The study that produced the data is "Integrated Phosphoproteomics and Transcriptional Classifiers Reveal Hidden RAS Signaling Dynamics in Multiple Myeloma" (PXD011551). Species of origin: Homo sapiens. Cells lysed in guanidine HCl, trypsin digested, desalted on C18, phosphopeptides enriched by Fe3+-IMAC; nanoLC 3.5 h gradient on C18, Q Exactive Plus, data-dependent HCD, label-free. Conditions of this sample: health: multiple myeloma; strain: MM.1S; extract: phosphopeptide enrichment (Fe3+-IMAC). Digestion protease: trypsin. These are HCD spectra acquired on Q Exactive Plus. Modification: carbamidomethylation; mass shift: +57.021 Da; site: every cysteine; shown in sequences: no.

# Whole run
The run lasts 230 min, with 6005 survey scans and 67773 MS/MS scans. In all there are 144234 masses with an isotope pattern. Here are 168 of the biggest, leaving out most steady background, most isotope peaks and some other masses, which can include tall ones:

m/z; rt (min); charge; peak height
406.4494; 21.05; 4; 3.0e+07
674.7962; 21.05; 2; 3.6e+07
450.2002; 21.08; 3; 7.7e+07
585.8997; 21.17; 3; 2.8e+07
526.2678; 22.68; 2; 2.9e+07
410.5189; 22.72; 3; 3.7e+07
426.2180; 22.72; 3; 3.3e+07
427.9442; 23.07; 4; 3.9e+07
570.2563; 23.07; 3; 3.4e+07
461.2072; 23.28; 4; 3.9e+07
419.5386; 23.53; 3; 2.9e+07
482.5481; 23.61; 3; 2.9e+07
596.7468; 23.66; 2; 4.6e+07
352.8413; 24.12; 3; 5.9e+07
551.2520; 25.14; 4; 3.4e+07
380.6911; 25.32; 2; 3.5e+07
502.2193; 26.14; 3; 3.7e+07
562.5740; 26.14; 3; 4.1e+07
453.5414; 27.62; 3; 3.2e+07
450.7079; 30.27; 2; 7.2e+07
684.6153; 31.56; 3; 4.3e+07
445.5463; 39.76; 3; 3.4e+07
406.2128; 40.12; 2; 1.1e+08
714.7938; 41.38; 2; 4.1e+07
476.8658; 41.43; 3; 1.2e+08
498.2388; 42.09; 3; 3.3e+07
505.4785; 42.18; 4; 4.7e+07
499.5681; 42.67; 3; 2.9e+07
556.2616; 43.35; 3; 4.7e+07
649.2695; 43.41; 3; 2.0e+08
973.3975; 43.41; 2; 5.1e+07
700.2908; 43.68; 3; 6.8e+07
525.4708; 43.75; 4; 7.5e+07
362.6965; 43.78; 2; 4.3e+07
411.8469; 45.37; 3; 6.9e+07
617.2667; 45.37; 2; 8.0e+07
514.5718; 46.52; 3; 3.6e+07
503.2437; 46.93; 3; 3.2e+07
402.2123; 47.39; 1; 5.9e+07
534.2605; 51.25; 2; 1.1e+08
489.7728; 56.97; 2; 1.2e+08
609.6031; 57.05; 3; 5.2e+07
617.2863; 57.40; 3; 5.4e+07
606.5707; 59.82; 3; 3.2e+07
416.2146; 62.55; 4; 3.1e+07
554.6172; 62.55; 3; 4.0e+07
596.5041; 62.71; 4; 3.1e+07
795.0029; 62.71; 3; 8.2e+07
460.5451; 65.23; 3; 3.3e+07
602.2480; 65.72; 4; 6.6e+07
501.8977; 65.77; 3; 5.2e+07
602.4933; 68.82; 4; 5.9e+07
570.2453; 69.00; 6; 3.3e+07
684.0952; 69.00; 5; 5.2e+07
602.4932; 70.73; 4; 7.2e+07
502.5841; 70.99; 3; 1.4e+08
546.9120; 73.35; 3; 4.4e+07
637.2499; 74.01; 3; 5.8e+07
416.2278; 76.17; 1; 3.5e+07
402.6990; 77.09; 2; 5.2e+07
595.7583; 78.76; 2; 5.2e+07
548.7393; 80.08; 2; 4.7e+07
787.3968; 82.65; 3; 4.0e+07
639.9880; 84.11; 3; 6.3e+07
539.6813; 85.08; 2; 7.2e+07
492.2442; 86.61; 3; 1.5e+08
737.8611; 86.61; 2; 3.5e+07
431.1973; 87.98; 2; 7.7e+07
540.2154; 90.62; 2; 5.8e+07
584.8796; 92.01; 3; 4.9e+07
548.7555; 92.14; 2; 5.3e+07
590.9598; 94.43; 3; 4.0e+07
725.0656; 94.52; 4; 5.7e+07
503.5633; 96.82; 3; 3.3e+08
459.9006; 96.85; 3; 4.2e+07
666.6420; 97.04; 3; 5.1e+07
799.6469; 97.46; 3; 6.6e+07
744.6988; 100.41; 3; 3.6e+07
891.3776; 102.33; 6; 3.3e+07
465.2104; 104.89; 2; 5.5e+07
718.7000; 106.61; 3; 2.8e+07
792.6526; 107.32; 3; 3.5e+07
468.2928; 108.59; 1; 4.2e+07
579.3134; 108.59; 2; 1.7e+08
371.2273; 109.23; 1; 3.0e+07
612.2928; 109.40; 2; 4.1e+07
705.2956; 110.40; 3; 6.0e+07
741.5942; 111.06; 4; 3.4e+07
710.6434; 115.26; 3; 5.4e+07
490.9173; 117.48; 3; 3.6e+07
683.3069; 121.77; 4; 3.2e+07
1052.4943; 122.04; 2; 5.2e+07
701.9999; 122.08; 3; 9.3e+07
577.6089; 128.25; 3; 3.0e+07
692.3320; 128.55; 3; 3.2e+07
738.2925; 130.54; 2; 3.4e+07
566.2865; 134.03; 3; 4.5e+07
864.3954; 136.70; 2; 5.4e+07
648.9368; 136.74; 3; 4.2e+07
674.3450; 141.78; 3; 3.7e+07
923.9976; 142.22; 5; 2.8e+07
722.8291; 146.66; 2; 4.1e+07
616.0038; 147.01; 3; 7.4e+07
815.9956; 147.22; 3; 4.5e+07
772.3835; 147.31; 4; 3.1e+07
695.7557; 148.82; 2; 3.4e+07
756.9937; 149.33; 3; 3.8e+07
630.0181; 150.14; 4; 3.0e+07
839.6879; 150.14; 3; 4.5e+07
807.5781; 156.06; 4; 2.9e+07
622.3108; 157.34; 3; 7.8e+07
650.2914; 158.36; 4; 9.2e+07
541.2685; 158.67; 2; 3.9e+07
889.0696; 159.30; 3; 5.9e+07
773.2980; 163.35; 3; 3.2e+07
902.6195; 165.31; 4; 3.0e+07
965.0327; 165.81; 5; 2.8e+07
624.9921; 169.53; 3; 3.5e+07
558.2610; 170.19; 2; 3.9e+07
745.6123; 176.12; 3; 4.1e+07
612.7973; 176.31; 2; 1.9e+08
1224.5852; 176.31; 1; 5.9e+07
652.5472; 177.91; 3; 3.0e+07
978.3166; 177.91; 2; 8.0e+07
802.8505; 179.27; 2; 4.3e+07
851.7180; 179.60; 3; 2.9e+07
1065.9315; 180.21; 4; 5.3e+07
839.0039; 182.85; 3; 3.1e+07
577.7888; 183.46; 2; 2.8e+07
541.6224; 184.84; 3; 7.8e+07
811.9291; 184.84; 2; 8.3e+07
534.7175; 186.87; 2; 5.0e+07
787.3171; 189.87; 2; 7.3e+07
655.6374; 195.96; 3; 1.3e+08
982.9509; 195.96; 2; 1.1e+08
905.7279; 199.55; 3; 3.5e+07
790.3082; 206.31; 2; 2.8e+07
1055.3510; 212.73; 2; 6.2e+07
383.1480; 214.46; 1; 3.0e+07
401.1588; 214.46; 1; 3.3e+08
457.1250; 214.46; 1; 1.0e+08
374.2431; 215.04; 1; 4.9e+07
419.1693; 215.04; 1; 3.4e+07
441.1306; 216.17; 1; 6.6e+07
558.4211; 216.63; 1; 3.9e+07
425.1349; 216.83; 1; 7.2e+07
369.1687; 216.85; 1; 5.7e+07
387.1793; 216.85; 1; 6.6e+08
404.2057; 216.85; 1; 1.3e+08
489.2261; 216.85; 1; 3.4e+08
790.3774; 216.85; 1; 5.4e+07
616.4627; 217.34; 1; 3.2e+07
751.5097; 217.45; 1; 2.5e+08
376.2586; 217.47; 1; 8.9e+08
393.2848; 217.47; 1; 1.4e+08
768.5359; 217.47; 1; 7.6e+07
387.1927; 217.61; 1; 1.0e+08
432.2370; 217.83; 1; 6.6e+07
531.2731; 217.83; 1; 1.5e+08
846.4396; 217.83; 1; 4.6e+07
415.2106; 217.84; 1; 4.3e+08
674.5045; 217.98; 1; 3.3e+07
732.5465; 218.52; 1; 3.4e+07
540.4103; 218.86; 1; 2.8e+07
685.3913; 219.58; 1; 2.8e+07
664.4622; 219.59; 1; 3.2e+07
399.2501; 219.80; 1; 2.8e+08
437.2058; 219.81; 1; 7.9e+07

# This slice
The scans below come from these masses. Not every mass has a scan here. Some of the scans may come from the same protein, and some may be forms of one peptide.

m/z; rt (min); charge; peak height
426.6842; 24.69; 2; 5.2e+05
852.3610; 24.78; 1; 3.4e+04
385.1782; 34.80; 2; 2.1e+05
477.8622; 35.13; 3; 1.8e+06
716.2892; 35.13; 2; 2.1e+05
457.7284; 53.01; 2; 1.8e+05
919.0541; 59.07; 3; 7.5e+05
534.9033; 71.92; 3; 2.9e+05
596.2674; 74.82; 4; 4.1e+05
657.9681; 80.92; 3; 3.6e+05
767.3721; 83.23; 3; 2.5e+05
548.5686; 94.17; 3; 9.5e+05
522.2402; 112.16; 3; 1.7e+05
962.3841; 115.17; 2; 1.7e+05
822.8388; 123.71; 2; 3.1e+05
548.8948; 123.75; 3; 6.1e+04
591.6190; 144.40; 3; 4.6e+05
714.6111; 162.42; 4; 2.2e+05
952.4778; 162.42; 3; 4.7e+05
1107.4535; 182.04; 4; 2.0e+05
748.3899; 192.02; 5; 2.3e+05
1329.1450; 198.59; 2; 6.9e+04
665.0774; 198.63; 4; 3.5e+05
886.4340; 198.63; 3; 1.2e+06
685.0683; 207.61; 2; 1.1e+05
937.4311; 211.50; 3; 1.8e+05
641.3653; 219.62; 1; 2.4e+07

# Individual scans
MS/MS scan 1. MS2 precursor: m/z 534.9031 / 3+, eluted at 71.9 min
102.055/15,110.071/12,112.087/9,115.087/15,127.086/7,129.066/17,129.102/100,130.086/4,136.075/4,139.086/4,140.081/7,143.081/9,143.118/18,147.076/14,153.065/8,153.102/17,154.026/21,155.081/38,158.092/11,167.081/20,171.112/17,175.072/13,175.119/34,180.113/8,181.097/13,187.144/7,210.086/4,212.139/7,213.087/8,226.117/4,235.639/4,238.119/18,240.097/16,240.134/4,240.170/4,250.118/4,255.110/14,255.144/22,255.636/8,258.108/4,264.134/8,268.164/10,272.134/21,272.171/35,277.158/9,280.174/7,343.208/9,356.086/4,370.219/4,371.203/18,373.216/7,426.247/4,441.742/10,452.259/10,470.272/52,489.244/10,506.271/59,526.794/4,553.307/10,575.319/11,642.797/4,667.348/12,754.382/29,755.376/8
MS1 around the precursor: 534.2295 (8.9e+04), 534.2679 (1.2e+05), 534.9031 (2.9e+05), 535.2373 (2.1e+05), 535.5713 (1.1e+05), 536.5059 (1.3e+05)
Candidates, best first:
  SST[Phospho]PGLKSNT[Phospho]PTPR: 80%
  SS[Phospho]TPGLKSNT[Phospho]PTPR: 10%
  S[Phospho]STPGLKSNT[Phospho]PTPR: 5%
Source protein: Transducin-like enhancer protein 3 (TLE3, Q04726)
Explained peaks (first sequence): 112.09: immonium R-NH3; 147.08: a2+; 158.09: y1-NH3+; 175.07: b2+; 175.12: y1+; 235.64: y4++; 255.14: y2-NH3+; 258.11: b3-H3PO4+; 268.16: int(PGL); 272.17: y2+; 277.16: y5-H3PO4++; 356.09: b3+; 373.22: y3+; 441.74: y8-H3PO4++; 452.26: y4-H2O+; 470.27: y4+; 526.79: y10-H3PO4++; 553.31: y5-H3PO4+; 575.32: y11-H3PO4++; 667.35: y6-H3PO4+; 754.38: y7-H3PO4+

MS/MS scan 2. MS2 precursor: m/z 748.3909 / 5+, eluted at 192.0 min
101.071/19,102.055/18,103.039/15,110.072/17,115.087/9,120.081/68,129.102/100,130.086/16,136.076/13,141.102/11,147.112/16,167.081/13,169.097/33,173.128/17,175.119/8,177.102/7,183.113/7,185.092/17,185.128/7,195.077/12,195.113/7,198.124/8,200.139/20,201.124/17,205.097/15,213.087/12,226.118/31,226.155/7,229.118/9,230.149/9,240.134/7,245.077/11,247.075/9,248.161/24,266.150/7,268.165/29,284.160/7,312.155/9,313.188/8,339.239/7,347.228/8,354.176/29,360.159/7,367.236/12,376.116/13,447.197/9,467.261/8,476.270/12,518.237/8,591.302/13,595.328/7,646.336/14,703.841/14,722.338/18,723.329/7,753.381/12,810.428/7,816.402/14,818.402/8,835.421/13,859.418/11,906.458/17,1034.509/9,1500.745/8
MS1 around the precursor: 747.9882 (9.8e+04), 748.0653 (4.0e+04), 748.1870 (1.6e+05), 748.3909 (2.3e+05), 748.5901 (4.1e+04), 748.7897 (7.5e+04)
Candidates, best first:
  FGGGQAKTS[Phospho]PKPAVVETVTTAKPQQIQALMDEVTK with an M+2 precursor: 85%
  FGGGQAKT[Phospho]SPKPAVVETVTTAKPQQIQALMDEVTK with an M+2 precursor: 10%
Source protein: Methionine--tRNA ligase, cytoplasmic (MARS1, P56192)
Explained peaks (first sequence): 101.07: immonium Q; 102.06: immonium E; 120.08: immonium F; 129.10: y1-H2O+; 130.09: y1-NH3+; 147.11: y1+; 177.10: a2+; 205.10: b2+; 230.15: y2-H2O+; 248.16: y2+; 268.17: int(PAV); 313.19: int(IQA); 347.23: y3+; 354.18: int(PQQ); 360.16: int(LMD); 367.24: int(PAVV); 376.12: int(MDE); 447.20: b5+; 467.26: int(PQQI); 476.27: y4+; 518.24: b6+; 591.30: y5+; 646.34: b7+; 703.84: b14++; 722.34: y6+; 753.38: b15++; 810.43: y22+++; 816.40: b9-H3PO4+; 818.40: y7-NH3+; 835.42: y7+; 859.42: b17-H2O++; 906.46: y8+; 1034.51: y9+

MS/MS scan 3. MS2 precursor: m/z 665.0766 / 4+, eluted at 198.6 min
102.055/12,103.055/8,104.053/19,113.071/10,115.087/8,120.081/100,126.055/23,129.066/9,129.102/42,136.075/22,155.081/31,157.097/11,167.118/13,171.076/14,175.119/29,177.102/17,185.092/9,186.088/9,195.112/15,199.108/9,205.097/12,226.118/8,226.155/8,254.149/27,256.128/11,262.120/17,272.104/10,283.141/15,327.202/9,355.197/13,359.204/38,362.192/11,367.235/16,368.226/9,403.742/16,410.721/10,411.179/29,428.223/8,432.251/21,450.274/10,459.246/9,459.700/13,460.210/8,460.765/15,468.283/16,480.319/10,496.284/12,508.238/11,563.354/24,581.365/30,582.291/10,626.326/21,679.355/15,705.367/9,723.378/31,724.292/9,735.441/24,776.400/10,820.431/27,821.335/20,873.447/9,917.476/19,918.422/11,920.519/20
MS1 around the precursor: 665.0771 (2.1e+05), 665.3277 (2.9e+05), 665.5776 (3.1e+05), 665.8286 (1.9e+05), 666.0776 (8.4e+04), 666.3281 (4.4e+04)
Candidates, best first:
  TPGVLLPGAGGAAGFGMTSPPPPTS[Phospho]PSR: 98%
Source protein: E1A-binding protein p400 (EP400, Q96L91) (or a close relative)
Explained peaks: 104.05: immonium M; 120.08: immonium F; 129.07: int(GA); 129.10: int(GV-CO); 155.08: int(PG); 157.10: int(GV); 167.12: int(PP-CO); 175.12: y1+; 177.10: int(GF-CO); 185.09: int(SP); 186.09: int(GAG); 195.11: int(PP); 199.11: b2+; 205.10: int(GF); 226.12: int(PGA); 254.15: int(PGV); 256.13: b3+; 262.12: int(GFG); 283.14: int(PGAG); 327.20: a4+; 355.20: b4+; 359.20: y3+; 362.19: y7-H3PO4++; 367.24: int(PGVL); 410.72: y8-H3PO4++; 411.18: y7++; 428.22: y4-H3PO4+; 450.27: b5-H2O+; 459.25: y9-H3PO4++; 459.70: y8++; 468.28: b5+; 480.32: int(PGVLL); 508.24: y9++; 563.35: b6-H2O+; 581.37: b6+; 626.33: y6-H3PO4+; 723.38: y7-H3PO4+; 724.29: y6+; 735.44: b8+; 820.43: y8-H3PO4+; 917.48: y9-H3PO4+; 918.42: y8+; 920.52: b11+

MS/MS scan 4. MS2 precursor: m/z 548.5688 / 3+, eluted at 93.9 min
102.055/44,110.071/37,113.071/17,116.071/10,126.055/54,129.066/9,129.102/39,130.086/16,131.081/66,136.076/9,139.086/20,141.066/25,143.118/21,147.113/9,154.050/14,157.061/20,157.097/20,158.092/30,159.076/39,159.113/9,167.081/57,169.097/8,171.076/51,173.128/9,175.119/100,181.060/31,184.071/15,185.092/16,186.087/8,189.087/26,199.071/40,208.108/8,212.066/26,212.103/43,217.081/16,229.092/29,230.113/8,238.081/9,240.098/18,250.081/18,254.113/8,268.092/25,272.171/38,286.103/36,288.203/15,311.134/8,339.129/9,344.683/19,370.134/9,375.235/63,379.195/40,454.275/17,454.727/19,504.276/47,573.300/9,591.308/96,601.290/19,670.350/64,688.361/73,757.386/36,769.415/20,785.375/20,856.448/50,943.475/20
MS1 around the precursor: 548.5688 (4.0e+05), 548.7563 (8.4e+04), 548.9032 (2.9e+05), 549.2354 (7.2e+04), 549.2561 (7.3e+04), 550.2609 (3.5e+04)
Candidates, best first:
  ESSANNSVS[Phospho]PSESLR: 99%
Source protein: Transducin-like enhancer protein 3 (TLE3, Q04726)
Explained peaks: 102.06: a1+; 131.08: int(SA-CO); 141.07: int(SA-H2O); 157.10: int(PS-CO); 158.09: y1-NH3+; 159.08: int(SA); 167.08: int(PS-H2O); 175.12: y1+; 185.09: int(PS); 186.09: int(AN); 189.09: a2+; 199.07: b2-H2O+; 217.08: b2+; 229.09: int(NN); 286.10: b3-H2O+; 288.20: y2+; 344.68: y6++; 375.24: y3+; 379.20: y7-H3PO4++; 504.28: y4+; 573.30: y5-H2O+; 591.31: y5+; 670.35: y6-H2O+; 688.36: y6+; 757.39: y7-H3PO4+; 856.45: y8-H3PO4+; 943.48: y9-H3PO4+

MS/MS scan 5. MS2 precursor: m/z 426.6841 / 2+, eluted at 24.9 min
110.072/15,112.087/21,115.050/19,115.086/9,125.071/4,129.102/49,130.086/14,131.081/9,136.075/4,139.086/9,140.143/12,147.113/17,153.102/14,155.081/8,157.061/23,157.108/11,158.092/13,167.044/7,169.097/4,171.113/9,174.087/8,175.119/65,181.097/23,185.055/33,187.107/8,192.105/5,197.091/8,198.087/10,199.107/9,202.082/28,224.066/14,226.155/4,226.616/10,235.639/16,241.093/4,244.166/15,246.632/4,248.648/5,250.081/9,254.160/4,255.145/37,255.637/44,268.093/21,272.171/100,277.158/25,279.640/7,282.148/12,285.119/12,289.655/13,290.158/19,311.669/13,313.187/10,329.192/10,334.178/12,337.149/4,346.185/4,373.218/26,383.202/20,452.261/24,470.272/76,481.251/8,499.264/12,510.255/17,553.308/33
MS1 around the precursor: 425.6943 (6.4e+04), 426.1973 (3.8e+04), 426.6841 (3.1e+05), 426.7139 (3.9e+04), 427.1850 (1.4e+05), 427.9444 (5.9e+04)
Candidates, best first:
  SNT[Phospho]PTPR: 99%
Source protein: Transducin-like enhancer protein 3 (TLE3, Q04726) (or a close relative)
Explained peaks: 112.09: immonium R-NH3; 157.11: y1-H2O+; 158.09: y1-NH3+; 171.11: int(PT-CO); 174.09: a2+; 175.12: y1+; 181.10: int(PT-H2O); 185.06: b2-NH3+; 199.11: int(PT); 202.08: b2+; 235.64: y4++; 254.16: y2-H2O+; 255.15: y2-NH3+; 272.17: y2+; 277.16: y5-H3PO4++; 285.12: b3-H3PO4+; 334.18: y6-H3PO4++; 373.22: y3+; 452.26: y4-H2O+; 470.27: y4+; 553.31: y5-H3PO4+

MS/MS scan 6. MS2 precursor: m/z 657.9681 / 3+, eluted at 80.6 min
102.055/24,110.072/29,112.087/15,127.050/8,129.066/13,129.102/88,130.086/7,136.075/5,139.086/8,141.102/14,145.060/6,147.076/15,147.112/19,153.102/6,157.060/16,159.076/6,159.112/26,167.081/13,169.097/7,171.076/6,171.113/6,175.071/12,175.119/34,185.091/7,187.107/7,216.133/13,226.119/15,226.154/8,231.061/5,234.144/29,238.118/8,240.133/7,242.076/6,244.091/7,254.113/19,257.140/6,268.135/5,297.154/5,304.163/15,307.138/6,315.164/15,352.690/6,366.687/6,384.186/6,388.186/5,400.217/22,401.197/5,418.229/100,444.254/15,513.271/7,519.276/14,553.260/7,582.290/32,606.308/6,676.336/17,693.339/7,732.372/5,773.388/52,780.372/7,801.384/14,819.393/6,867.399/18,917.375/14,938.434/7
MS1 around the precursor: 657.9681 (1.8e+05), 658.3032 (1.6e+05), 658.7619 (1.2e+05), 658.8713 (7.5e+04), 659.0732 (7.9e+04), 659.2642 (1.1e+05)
Candidates, best first:
  KDAPTS[Phospho]PASVASSSSTPSSK: 90%
  KDAPTSPAS[Phospho]VASSSSTPSSK: 5%
Source protein: Transducin-like enhancer protein 3 (TLE3, Q04726)
Explained peaks (first sequence): 129.10: y1-H2O+; 130.09: y1-NH3+; 147.11: y1+; 216.13: a2+; 226.12: b2-H2O+; 234.14: y2+; 297.15: b3-H2O+; 315.16: b3+; 400.22: y4-H2O+; 418.23: y4+; 519.28: y5+; 582.29: b6-H3PO4+; 606.31: y6+; 693.34: y7+; 780.37: y8+; 867.40: y9+; 917.38: b9-H2O+; 938.43: y10+

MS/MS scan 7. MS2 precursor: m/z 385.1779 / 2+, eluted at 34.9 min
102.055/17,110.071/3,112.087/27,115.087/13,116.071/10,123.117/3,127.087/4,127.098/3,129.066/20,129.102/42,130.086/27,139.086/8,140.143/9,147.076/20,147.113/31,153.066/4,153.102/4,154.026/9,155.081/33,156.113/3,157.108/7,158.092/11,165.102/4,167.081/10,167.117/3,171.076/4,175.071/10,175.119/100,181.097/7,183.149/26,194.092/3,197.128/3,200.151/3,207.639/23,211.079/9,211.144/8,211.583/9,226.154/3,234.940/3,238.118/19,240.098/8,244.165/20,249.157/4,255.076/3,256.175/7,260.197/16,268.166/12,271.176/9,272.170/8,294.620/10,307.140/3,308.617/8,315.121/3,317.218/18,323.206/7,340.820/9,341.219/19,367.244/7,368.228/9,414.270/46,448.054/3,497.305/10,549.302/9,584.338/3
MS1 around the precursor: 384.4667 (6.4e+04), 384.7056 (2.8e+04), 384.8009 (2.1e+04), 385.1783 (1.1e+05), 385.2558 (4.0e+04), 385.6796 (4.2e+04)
Candidates, best first:
  SST[Phospho]PGLK: 98%
Source protein: Transducin-like enhancer protein 3 (TLE3, Q04726)
Explained peaks: 129.10: y1-H2O+; 130.09: y1-NH3+; 147.08: a2+; 147.11: y1+; 175.07: b2+; 207.64: y4++; 249.16: y5-H3PO4++; 260.20: y2+; 268.17: int(PGL); 317.22: y3+; 414.27: y4+; 497.31: y5-H3PO4+; 584.34: y6-H3PO4+

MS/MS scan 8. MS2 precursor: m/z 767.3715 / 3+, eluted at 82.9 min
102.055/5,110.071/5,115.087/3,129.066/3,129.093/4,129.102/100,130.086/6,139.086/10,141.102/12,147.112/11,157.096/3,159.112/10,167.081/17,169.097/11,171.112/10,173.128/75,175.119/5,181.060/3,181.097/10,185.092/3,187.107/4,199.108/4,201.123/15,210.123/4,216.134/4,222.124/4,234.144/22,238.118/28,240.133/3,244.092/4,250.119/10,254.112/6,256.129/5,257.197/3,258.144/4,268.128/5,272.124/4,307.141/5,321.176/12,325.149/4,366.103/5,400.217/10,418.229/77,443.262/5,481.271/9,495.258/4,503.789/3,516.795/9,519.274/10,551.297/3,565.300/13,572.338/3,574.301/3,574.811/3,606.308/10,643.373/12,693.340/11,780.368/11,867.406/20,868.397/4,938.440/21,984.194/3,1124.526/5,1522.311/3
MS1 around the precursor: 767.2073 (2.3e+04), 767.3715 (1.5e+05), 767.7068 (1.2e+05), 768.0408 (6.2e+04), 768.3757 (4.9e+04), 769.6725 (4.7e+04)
Against scan 6, this peptide measures about 328.21 Da heavier. Shared peaks include scan 6's y2+, y4+, y5+, y6+, y7+, y8+, y9+ and y10+. Moved by the same mass: that scan's b3+ to 643.37 (b6+ here).
Candidates, best first:
  SLKKDAPTS[Phospho]PASVASSSSTPSSK: 75%
  SLKKDAPT[Phospho]SPASVASSSSTPSSK: 15%
  SLKKDAPTSPAS[Phospho]VASSSSTPSSK: 10%
Source protein: Transducin-like enhancer protein 3 (TLE3, Q04726)
Explained peaks (first sequence): 129.10: y1-H2O+; 130.09: y1-NH3+; 141.10: int(AP-CO); 147.11: y1+; 157.10: int(PS-CO); 159.11: int(SV-CO); 167.08: int(PS-H2O); 169.10: int(AP); 171.11: int(VA); 173.13: a2+; 181.10: int(PT-H2O); 185.09: int(PS); 187.11: int(SV); 199.11: int(PT); 201.12: b2+; 216.13: y2-H2O+; 234.14: y2+; 238.12: int(PAS-H2O); 240.13: int(ASV-H2O); 254.11: int(PSS-H2O); 256.13: int(PAS); 257.20: int(KK); 258.14: int(ASV); 272.12: int(PSS); 321.18: y3+; 366.10: int(PTS[Phospho]); 400.22: y4-H2O+; 418.23: y4+; 443.26: int(KKDA); 519.27: y5+; 572.34: b5+; 606.31: y6+; 643.37: b6+; 693.34: y7+; 780.37: y8+; 867.41: y9+; 938.44: y10+

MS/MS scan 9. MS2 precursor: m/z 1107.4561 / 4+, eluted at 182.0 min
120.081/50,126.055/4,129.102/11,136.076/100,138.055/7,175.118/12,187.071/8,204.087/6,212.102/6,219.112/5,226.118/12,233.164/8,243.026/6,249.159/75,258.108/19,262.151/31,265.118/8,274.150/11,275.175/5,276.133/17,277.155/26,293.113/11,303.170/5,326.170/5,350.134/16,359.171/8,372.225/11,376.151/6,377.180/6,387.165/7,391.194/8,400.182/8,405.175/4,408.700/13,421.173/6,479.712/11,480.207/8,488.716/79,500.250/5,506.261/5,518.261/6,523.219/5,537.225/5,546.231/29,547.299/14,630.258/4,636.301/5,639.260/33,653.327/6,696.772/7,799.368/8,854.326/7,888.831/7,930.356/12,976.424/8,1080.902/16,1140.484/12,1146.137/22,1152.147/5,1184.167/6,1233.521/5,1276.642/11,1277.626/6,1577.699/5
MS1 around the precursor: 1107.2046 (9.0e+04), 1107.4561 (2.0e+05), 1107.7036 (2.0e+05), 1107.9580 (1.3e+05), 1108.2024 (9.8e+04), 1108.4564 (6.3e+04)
Candidates, best first:
  LYEGAFLPS[Phospho]SQWPRPKPDGEDTS[Phospho]GEEDADDCPGDRESR with an M+1 precursor: 40%
  LYEGAFLPSS[Phospho]QWPRPKPDGEDTS[Phospho]GEEDADDCPGDRESR with an M+1 precursor: 25%
  LYEGAFLPS[Phospho]S[Phospho]QWPRPKPDGEDTSGEEDADDCPGDRESR with an M+1 precursor: 10%
  LYEGAFLPSSQWPRPKPDGEDT[Phospho]S[Phospho]GEEDADDCPGDRESR with an M+1 precursor: 5%
Source protein: E1A-binding protein p400 (EP400, Q96L91)
Explained peaks (first sequence): 120.08: immonium F; 136.08: immonium Y; 175.12: y1+; 187.07: int(EG); 219.11: int(AF); 249.16: a2+; 258.11: int(EGA); 262.15: y2+; 265.12: int(YE-CO); 274.15: y4++; 276.13: int(GAF); 277.16: b2+; 293.11: int(YE); 350.13: int(YEG); 391.19: y3+; 400.18: y7-NH3++; 405.18: int(EGAF); 408.70: y7++; 421.17: int(YEGA); 479.71: y8-H2O++; 480.21: y8-NH3++; 488.72: y8++; 537.23: y9-H2O++; 546.23: y9++; 547.30: y4+; 630.26: y11-H2O++; 639.26: y11++; 696.77: y12++; 799.37: y7-NH3+; 854.33: y15++; 888.83: y16-H3PO4++; 976.42: y8+

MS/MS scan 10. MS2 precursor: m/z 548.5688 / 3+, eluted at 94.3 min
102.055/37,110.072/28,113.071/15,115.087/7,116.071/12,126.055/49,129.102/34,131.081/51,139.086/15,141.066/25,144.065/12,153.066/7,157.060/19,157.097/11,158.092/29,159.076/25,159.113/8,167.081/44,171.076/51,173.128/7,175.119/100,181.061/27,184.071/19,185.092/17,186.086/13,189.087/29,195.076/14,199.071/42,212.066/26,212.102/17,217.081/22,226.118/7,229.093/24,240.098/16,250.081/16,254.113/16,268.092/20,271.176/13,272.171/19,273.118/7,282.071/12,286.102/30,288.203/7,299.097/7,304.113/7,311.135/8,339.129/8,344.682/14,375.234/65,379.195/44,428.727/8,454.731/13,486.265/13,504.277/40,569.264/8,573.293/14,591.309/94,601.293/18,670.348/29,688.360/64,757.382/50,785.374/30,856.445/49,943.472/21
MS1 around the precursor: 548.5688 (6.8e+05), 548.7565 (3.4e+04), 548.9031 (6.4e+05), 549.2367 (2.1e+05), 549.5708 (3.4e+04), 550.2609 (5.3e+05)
Same precursor as scan 4 and at about the same time. The peaks in common include that scan's b2+, y1+, y2+, y3+, y4+, y5+, y6+ and y6++.
Candidates, best first:
  ESSANNSVS[Phospho]PSESLR: 99%
Source protein: Transducin-like enhancer protein 3 (TLE3, Q04726)
Explained peaks: 102.06: a1+; 131.08: int(SA-CO); 141.07: int(SA-H2O); 157.10: int(PS-CO); 158.09: y1-NH3+; 159.08: int(SA); 167.08: int(PS-H2O); 175.12: y1+; 185.09: int(PS); 186.09: int(AN); 189.09: a2+; 199.07: b2-H2O+; 217.08: b2+; 229.09: int(NN); 271.18: y2-NH3+; 273.12: int(SAN); 286.10: b3-H2O+; 288.20: y2+; 304.11: b3+; 344.68: y6++; 375.23: y3+; 379.20: y7-H3PO4++; 428.73: y8-H3PO4++; 486.27: y4-H2O+; 504.28: y4+; 573.29: y5-H2O+; 591.31: y5+; 670.35: y6-H2O+; 688.36: y6+; 757.38: y7-H3PO4+; 856.45: y8-H3PO4+

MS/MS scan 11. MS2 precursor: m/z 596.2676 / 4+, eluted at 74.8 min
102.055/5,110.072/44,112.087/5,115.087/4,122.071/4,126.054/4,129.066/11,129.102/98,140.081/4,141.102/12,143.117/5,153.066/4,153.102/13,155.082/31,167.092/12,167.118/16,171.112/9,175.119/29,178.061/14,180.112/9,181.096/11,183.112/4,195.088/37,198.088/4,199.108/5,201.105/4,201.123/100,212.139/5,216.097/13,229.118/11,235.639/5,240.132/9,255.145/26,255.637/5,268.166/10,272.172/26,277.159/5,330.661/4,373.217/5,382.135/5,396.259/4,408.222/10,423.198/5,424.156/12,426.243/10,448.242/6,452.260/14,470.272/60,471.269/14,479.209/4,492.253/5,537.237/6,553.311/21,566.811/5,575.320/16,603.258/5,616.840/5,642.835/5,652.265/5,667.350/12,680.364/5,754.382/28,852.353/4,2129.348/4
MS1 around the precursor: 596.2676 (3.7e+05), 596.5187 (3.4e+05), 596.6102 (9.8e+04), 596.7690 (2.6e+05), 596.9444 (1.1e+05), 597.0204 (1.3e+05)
Relative to scan 5, the neutral mass is about 1529.69 Da heavier. Recurring here: scan 5's y1+, y2+, y3+, y4+ and y4++.
Candidates, best first:
  DLGHNDKSST[Phospho]PGLKSNT[Phospho]PTPR: 55%
  DLGHNDKSS[Phospho]TPGLKSNT[Phospho]PTPR: 25%
  DLGHNDKS[Phospho]STPGLKSNT[Phospho]PTPR: 20%
Source protein: Transducin-like enhancer protein 3 (TLE3, Q04726)
Explained peaks (first sequence): 110.07: immonium H; 112.09: immonium R-NH3; 143.12: int(LG-CO); 155.08: int(PG); 167.09: int(GH-CO); 171.11: int(LG); 175.12: y1+; 181.10: int(PT-H2O); 195.09: int(GH); 199.11: int(PT); 201.12: a2+; 229.12: b2+; 235.64: y4++; 255.15: y2-NH3+; 268.17: int(PGL); 272.17: y2+; 277.16: y5-H3PO4++; 373.22: y3+; 396.26: int(PGLK); 423.20: b4+; 424.16: int(GHND); 452.26: y4-H2O+; 470.27: y4+; 537.24: b5+; 553.31: y5-H3PO4+; 575.32: y11-H3PO4++; 652.27: b6+; 667.35: y6-H3PO4+; 754.38: y7-H3PO4+; 852.35: y7+

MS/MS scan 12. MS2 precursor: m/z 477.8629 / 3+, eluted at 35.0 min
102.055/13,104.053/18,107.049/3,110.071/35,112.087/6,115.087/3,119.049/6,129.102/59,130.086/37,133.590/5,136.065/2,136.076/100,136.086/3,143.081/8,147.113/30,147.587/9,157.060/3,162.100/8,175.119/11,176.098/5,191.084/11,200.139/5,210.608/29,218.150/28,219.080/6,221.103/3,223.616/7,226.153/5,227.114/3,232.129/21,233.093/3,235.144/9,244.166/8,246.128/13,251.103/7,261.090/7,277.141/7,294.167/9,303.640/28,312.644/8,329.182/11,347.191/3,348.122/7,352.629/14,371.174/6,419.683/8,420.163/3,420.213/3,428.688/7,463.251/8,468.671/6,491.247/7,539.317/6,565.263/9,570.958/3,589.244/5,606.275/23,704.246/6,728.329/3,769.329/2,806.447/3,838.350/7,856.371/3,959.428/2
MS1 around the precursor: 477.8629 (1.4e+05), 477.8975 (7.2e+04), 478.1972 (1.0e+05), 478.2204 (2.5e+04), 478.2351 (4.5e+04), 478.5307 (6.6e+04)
Candidates, best first:
  HRGS[Phospho]ADYSMEAK: 99%
Source protein: Transducin-like enhancer protein 3 (TLE3, Q04726)
Explained peaks: 102.06: immonium E; 104.05: immonium M; 110.07: immonium H; 112.09: immonium R-NH3; 129.10: y1-H2O+; 130.09: y1-NH3+; 136.08: immonium Y; 147.11: y1+; 147.59: b2++; 176.10: b3++; 191.08: int(SM-CO); 200.14: y2-H2O+; 210.61: b4-H3PO4++; 218.15: y2+; 219.08: int(SM); 233.09: int(ME-CO); 246.13: b5-H3PO4++; 251.10: int(YS); 261.09: int(ME); 277.14: b2-NH3+; 294.17: b2+; 303.64: b6-H3PO4++; 329.18: y3-H2O+; 347.19: y3+; 348.12: int(SME); 352.63: b6++; 420.21: b4-H3PO4+; 428.69: b8-H3PO4++; 468.67: b8-H2O++; 491.25: b5-H3PO4+; 565.26: y5+; 606.28: b6-H3PO4+; 704.25: b6+; 728.33: y6+; 769.33: b7-H3PO4+; 856.37: b8-H3PO4+

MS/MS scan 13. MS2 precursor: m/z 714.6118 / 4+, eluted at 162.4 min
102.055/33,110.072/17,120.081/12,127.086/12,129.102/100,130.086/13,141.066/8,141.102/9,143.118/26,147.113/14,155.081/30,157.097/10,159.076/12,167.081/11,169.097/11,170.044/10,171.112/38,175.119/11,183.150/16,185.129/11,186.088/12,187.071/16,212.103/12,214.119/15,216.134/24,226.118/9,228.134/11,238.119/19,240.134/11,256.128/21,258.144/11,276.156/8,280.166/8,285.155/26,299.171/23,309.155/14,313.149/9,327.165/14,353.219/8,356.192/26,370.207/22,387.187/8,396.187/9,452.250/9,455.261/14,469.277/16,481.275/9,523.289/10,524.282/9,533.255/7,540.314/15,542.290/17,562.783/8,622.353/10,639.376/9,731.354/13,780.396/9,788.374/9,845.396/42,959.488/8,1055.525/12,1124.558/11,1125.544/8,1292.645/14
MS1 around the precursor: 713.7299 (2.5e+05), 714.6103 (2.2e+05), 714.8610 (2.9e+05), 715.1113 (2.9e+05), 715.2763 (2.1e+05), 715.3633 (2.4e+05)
Candidates, best first:
  VAVNALAVGEPGTASKPAS[Phospho]PIGGPTQEEK: 90%
Source protein: E1A-binding protein p400 (EP400, Q96L91)
Explained peaks: 102.06: immonium E; 129.10: y1-H2O+; 130.09: y1-NH3+; 143.12: a2+; 147.11: y1+; 171.11: b2+; 212.10: int(GGP); 228.13: int(AVG); 238.12: int(PGT-H2O); 256.13: int(PGT); 258.14: y2-H2O+; 276.16: y2+; 285.16: int(AVN); 299.17: int(NAL); 309.16: int(PTQ-H2O); 313.15: int(GGPT); 327.17: int(PTQ); 356.19: int(AVNA); 370.21: int(NALA); 387.19: y3-H2O+; 455.26: b5+; 523.29: int(PIGGPT); 533.26: y4+; 542.29: int(PGTASK); 562.78: y11-H3PO4++; 622.35: b7-NH3+; 639.38: b7+; 731.35: y6+; 788.37: y7+; 845.40: y8+; 1055.53: y10+; 1124.56: y11-H3PO4+; 1292.65: y13-H3PO4+

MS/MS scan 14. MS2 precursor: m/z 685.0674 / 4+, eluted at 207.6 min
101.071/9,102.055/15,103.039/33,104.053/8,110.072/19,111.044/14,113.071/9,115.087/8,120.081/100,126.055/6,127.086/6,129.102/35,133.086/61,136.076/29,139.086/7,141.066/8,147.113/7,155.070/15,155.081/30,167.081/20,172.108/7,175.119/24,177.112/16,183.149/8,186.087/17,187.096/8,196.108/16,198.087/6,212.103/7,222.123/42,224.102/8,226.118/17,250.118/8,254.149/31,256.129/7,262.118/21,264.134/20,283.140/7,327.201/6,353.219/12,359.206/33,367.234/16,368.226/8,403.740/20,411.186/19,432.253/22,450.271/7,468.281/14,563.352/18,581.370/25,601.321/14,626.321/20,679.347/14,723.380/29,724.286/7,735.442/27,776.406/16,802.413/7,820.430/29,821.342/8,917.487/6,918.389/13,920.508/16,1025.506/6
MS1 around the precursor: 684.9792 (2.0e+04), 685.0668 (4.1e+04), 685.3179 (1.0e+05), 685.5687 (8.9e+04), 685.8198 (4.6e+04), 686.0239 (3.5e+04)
Against scan 3, the neutral mass is about 79.96 Da heavier. The peaks in common include scan 3's b3+, b5+, b6+, b8+, b11+, y1+, y3+ and y7++.
Candidates, best first:
  TPGVLLPGAGGAAGFGMTS[Phospho]PPPPTS[Phospho]PSR: 60%
  TPGVLLPGAGGAAGFGMT[Phospho]SPPPPTS[Phospho]PSR: 15%
  TPGVLLPGAGGAAGFGMTS[Phospho]PPPPT[Phospho]SPSR: 10%
Source protein: E1A-binding protein p400 (EP400, Q96L91) (or a close relative)
Explained peaks (first sequence): 104.05: immonium M; 120.08: immonium F; 175.12: y1+; 186.09: int(GAG); 226.12: int(PGA); 254.15: int(PGV); 256.13: b3+; 262.12: int(GFG); 283.14: int(PGAG); 359.21: y3+; 367.23: int(PGVL); 411.19: y7++; 450.27: b5-H2O+; 468.28: b5+; 563.35: b6-H2O+; 581.37: b6+; 626.32: y6-H3PO4+; 723.38: y7-H3PO4+; 735.44: b8+; 820.43: y8-H3PO4+; 821.34: y7+; 917.49: y9-H3PO4+; 920.51: b11+

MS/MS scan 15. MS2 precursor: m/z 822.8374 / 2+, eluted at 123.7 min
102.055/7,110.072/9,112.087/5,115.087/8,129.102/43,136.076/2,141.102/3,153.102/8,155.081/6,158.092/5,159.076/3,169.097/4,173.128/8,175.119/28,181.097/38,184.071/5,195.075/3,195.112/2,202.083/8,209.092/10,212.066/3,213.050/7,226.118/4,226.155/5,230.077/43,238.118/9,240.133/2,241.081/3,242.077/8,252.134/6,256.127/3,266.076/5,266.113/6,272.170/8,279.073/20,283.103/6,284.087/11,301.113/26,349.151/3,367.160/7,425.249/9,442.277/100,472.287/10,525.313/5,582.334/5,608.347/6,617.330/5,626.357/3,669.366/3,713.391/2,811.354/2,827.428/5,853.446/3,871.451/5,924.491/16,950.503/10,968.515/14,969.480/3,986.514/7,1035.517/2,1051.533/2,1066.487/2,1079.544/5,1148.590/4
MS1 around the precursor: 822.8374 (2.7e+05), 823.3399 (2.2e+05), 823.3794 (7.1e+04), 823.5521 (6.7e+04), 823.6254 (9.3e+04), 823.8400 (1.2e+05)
Candidates, best first:
  NDAPT[Phospho]PGTSTT[Phospho]PGLR: 90%
Source protein: Transducin-like enhancer protein 3 (TLE3, Q04726)
Explained peaks: 112.09: immonium R-NH3; 141.10: int(AP-CO); 155.08: int(PG); 158.09: y1-NH3+; 159.08: int(GT); 169.10: int(AP); 175.12: y1+; 202.08: a2+; 212.07: b2-H2O+; 213.05: b2-NH3+; 230.08: b2+; 238.12: int(PGT-H2O); 256.13: int(PGT); 279.07: int(PT[Phospho]); 283.10: b3-H2O+; 284.09: b3-NH3+; 301.11: b3+; 425.25: y4-NH3+; 442.28: y4+; 525.31: y5-H3PO4+; 626.36: y6-H3PO4+; 713.39: y7-H3PO4+; 968.52: y10-H3PO4+; 1066.49: y10+

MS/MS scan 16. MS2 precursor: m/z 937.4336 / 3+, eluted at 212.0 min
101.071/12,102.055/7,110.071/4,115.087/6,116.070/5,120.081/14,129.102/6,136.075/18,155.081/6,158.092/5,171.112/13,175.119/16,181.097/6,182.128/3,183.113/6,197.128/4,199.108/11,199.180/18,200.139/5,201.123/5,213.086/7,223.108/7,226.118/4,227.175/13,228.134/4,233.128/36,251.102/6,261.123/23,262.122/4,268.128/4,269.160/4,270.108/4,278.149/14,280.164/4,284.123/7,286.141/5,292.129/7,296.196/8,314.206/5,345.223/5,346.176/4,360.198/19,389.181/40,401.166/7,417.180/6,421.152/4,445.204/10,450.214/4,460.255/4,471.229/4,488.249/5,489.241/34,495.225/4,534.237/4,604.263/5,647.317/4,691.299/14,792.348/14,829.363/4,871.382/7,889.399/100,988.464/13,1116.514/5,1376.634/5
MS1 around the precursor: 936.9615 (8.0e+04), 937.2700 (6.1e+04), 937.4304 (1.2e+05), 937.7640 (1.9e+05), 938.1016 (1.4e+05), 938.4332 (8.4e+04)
Candidates, best first:
  LLSYMGLDFNS[Phospho]LPYQVPTSDEGGAR: 90%
Source protein: Calcium-binding and coiled-coil domain-containing protein 2 (CALCOCO2, Q13137)
Explained peaks: 101.07: immonium Q; 102.06: immonium E; 120.08: immonium F; 136.08: immonium Y; 158.09: y1-NH3+; 171.11: int(GL); 175.12: y1+; 181.10: int(PT-H2O); 183.11: int(LS-H2O); 197.13: int(VP); 199.11: int(PT); 199.18: a2+; 200.14: int(QV-CO); 201.12: int(LS); 223.11: int(SY-CO); 227.18: b2+; 228.13: int(QV); 233.13: int(PY-CO); 251.10: int(SY); 261.12: int(PY); 286.14: int(GLD); 292.13: int(YQ); 296.20: b3-H2O+; 314.21: b3+; 360.20: y4+; 389.18: int(PYQ); 401.17: int(PTSD); 417.18: int(MGLD); 445.20: y9++; 471.23: y5-H2O+; 488.25: int(PYQV); 489.24: y5+; 495.23: int(LSYM); 604.26: y6+; 647.32: b6-H2O+; 691.30: y7+; 792.35: y8+; 871.38: y9-H2O+; 889.40: y9+; 988.46: y10+; 1116.51: y11+; 1376.63: y13+

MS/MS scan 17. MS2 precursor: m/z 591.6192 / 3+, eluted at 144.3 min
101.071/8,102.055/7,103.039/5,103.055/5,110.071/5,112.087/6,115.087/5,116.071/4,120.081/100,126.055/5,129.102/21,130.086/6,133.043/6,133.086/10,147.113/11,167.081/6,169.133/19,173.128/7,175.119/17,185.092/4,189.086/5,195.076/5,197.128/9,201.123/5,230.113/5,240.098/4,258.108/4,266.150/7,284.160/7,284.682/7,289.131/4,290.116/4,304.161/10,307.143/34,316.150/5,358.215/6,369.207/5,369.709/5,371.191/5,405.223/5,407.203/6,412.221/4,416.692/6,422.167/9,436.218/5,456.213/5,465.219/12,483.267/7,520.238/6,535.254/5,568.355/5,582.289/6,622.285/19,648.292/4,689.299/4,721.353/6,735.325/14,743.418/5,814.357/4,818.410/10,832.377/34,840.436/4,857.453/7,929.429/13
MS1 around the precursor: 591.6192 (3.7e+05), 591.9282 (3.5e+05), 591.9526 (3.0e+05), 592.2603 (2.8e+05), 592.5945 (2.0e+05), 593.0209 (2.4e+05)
Candidates, best first:
  RKS[Phospho]ELFNPVSLDCK: 99%
Source protein: DNA-directed RNA polymerase II subunit GRINL1A (POLR2M, P0CAP2)
Explained peaks: 102.06: immonium E; 112.09: immonium R-NH3; 120.08: immonium F; 129.10: y1-H2O+; 130.09: y1-NH3+; 133.04: immonium C(cam); 147.11: y1+; 266.15: int(PVS-H2O); 284.16: int(PVS); 289.13: y2-H2O+; 290.12: y2-NH3+; 307.14: y2+; 316.15: int(SLD); 422.17: y3+; 483.27: b4-H3PO4+; 535.25: y4+; 622.29: y5+; 721.35: y6+; 743.42: b6-H3PO4+; 818.41: y7+

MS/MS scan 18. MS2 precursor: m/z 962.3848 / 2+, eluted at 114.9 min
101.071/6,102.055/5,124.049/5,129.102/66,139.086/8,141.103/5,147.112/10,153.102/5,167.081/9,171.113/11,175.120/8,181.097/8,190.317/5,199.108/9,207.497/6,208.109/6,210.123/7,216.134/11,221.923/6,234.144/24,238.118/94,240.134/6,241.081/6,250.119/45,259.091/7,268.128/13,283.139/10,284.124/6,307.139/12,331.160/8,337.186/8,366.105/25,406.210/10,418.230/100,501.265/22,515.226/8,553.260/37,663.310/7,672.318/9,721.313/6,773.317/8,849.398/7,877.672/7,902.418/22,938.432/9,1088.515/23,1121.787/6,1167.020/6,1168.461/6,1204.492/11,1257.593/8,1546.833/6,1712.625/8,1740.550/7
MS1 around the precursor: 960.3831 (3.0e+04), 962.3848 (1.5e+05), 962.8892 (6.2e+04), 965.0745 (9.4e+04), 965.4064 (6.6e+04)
Compared with scan 6, the neutral mass is about 48.13 Da lighter. Shared peaks include that scan's y1+, y2+ and y4+.
Candidates, best first:
  DAPTS[Phospho]PASVASSSST[Phospho]PSSK: 65%
  DAPTS[Phospho]PASVASSS[Phospho]STPSSK: 5%
  DAPTS[Phospho]PASVAS[Phospho]SSSTPSSK: 5%
Source protein: Transducin-like enhancer protein 3 (TLE3, Q04726), if the peptide is right
Explained peaks (first sequence): 129.10: y1-H2O+; 147.11: y1+; 216.13: y2-H2O+; 234.14: y2+; 284.12: b3+; 366.11: int(PTS[Phospho]); 418.23: y4+; 501.27: y5-H3PO4+; 721.31: y15-H3PO4++; 849.40: y9-H3PO4+

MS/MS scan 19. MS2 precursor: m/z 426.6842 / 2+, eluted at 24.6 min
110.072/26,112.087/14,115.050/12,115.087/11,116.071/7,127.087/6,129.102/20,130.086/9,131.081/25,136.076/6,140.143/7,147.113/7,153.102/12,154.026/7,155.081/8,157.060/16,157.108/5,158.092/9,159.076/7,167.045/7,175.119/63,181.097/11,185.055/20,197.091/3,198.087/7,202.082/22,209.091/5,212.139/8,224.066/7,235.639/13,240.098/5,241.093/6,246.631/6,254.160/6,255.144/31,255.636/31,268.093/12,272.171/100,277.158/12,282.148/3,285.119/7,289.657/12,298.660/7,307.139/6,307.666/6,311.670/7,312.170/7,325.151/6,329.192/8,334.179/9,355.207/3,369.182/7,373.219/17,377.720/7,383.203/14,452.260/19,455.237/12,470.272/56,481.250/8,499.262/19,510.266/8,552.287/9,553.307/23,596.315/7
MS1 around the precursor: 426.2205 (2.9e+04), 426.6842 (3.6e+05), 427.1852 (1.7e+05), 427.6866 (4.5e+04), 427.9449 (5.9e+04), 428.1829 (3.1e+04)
Same precursor as scan 5 and at about the same time. Recurring here: scan 5's b2+, y1+, y2+, y3+, y4+ and y4++.
Candidates, best first:
  SNT[Phospho]PTPR: 99%
Source protein: Transducin-like enhancer protein 3 (TLE3, Q04726) (or a close relative)
Explained peaks: 112.09: immonium R-NH3; 157.11: y1-H2O+; 158.09: y1-NH3+; 175.12: y1+; 185.06: b2-NH3+; 202.08: b2+; 235.64: y4++; 254.16: y2-H2O+; 255.14: y2-NH3+; 272.17: y2+; 277.16: y5-H3PO4++; 285.12: b3-H3PO4+; 334.18: y6-H3PO4++; 355.21: y3-H2O+; 373.22: y3+; 452.26: y4-H2O+; 470.27: y4+; 553.31: y5-H3PO4+

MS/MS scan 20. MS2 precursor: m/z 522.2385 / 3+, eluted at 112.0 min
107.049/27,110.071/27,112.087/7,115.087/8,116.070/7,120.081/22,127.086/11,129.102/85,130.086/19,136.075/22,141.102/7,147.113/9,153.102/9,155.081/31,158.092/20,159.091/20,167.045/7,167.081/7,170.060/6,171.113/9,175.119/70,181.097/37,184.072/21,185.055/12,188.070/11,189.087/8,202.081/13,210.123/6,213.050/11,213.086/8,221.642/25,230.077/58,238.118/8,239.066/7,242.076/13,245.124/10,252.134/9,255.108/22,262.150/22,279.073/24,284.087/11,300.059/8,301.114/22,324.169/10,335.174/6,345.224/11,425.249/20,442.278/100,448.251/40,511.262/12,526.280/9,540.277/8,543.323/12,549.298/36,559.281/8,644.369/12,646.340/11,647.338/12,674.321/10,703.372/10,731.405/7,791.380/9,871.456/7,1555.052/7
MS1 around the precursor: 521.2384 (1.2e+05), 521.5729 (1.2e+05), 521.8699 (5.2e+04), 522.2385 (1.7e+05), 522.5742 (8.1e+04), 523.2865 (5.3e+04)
Relative to scan 15, this peptide measures about 79.97 Da lighter. Recurring here: that scan's b2+, b3+, y1+ and y4+.
Candidates, best first:
  NDAPT[Phospho]PGTSTTPGLR: 60%
  NDAPTPGT[Phospho]STTPGLR: 35%
Source protein: Transducin-like enhancer protein 3 (TLE3, Q04726)
Explained peaks (first sequence): 112.09: immonium R-NH3; 158.09: y1-NH3+; 175.12: y1+; 202.08: a2+; 213.05: b2-NH3+; 221.64: y4++; 230.08: b2+; 284.09: b3-NH3+; 301.11: b3+; 345.22: y3+; 425.25: y4-NH3+; 442.28: y4+; 543.32: y5+; 644.37: y6+; 731.41: y7+; 871.46: y9-H2O+

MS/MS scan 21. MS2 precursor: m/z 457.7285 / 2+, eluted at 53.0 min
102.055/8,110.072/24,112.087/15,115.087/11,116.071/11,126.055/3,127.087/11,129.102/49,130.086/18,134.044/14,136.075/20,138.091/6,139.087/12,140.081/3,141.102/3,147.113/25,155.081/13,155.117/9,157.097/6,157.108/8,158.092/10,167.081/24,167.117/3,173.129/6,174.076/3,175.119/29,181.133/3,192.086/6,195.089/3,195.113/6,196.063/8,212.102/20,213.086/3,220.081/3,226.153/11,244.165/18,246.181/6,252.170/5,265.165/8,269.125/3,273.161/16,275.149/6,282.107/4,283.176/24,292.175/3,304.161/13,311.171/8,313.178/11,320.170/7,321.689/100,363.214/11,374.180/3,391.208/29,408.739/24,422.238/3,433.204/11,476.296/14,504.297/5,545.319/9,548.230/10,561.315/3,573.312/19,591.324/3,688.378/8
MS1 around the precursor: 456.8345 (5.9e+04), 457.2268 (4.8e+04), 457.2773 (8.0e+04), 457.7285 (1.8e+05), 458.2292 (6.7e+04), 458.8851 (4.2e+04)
Candidates, best first:
  RYALS[Phospho]PK: 95%
Source protein: Protein FAM98B (FAM98B, Q52LJ0)
Explained peaks: 112.09: immonium R-NH3; 129.10: y1-H2O+; 130.09: y1-NH3+; 136.08: immonium Y; 147.11: y1+; 226.15: y2-H2O+; 244.17: y2+; 292.18: a2+; 320.17: b2+; 363.21: a3+; 374.18: b3-NH3+; 391.21: b3+; 408.74: prec-H3PO4++; 476.30: a4+; 504.30: b4+; 573.31: b5-H3PO4+

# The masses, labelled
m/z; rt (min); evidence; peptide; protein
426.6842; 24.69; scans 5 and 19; SNT[Phospho]PTPR; TLE3 (or a close relative)
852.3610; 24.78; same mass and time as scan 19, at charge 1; SNT[Phospho]PTPR; TLE3 (or a close relative)
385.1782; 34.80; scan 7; SST[Phospho]PGLK; TLE3
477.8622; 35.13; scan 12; HRGS[Phospho]ADYSMEAK; TLE3
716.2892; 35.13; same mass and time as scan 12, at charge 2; HRGS[Phospho]ADYSMEAK; TLE3
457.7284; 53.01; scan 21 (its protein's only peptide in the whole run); RYALS[Phospho]PK; FAM98B (rests on one peptide)
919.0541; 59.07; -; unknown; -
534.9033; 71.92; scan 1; SST[Phospho]PGLKSNT[Phospho]PTPR (site uncertain); TLE3
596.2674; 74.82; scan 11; DLGHNDKSST[Phospho]PGLKSNT[Phospho]PTPR (site uncertain); TLE3
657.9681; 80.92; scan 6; KDAPTS[Phospho]PASVASSSSTPSSK (site uncertain); TLE3
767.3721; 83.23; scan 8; SLKKDAPTS[Phospho]PASVASSSSTPSSK (site uncertain); TLE3
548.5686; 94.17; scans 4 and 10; ESSANNSVS[Phospho]PSESLR; TLE3
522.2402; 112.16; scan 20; NDAPT[Phospho]PGTSTTPGLR (site uncertain); TLE3
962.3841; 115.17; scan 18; DAPTS[Phospho]PASVASSSST[Phospho]PSSK (uncertain); TLE3, if the peptide is right
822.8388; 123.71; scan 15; NDAPT[Phospho]PGTSTT[Phospho]PGLR; TLE3
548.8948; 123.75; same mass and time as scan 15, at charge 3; NDAPT[Phospho]PGTSTT[Phospho]PGLR; TLE3
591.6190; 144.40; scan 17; RKS[Phospho]ELFNPVSLDCK; POLR2M
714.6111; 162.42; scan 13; VAVNALAVGEPGTASKPAS[Phospho]PIGGPTQEEK; EP400
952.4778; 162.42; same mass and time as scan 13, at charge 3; VAVNALAVGEPGTASKPAS[Phospho]PIGGPTQEEK; EP400
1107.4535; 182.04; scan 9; LYEGAFLPS[Phospho]SQWPRPKPDGEDTS[Phospho]GEEDADDCPGDRESR with an M+1 precursor (site uncertain); EP400
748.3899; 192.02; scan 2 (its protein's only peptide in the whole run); FGGGQAKTS[Phospho]PKPAVVETVTTAKPQQIQALMDEVTK with an M+2 precursor (site uncertain); MARS1 (rests on one peptide)
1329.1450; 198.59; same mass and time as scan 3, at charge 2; TPGVLLPGAGGAAGFGMTSPPPPTS[Phospho]PSR; EP400 (or a close relative)
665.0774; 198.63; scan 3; TPGVLLPGAGGAAGFGMTSPPPPTS[Phospho]PSR; EP400 (or a close relative)
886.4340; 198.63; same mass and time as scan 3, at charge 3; TPGVLLPGAGGAAGFGMTSPPPPTS[Phospho]PSR; EP400 (or a close relative)
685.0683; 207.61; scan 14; TPGVLLPGAGGAAGFGMTS[Phospho]PPPPTS[Phospho]PSR (site uncertain); EP400 (or a close relative)
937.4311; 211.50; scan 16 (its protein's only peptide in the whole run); LLSYMGLDFNS[Phospho]LPYQVPTSDEGGAR; CALCOCO2 (rests on one peptide)
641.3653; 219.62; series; likely an ethoxylated polymer, in a series 44.026 Da apart in neutral mass; -

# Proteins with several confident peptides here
- Scans 1, 4, 5, 6, 7, 8, 10, 11, 12, 15, 19 and 20: 9 peptides of Transducin-like enhancer protein 3 (TLE3, Q04726). These scans cover residues 195-209, 214-225, 278-300 and 303-338 of its 772 residues. 1 of the peptides could also come from a close relative. Scan 18 may belong here too.
- Scans 3, 9, 13 and 14: 3 peptides of E1A-binding protein p400 (EP400, Q96L91). These scans cover residues 297-324, 989-1026 and 1714-1742 of its 3159 residues. 1 of the peptides could also come from a close relative.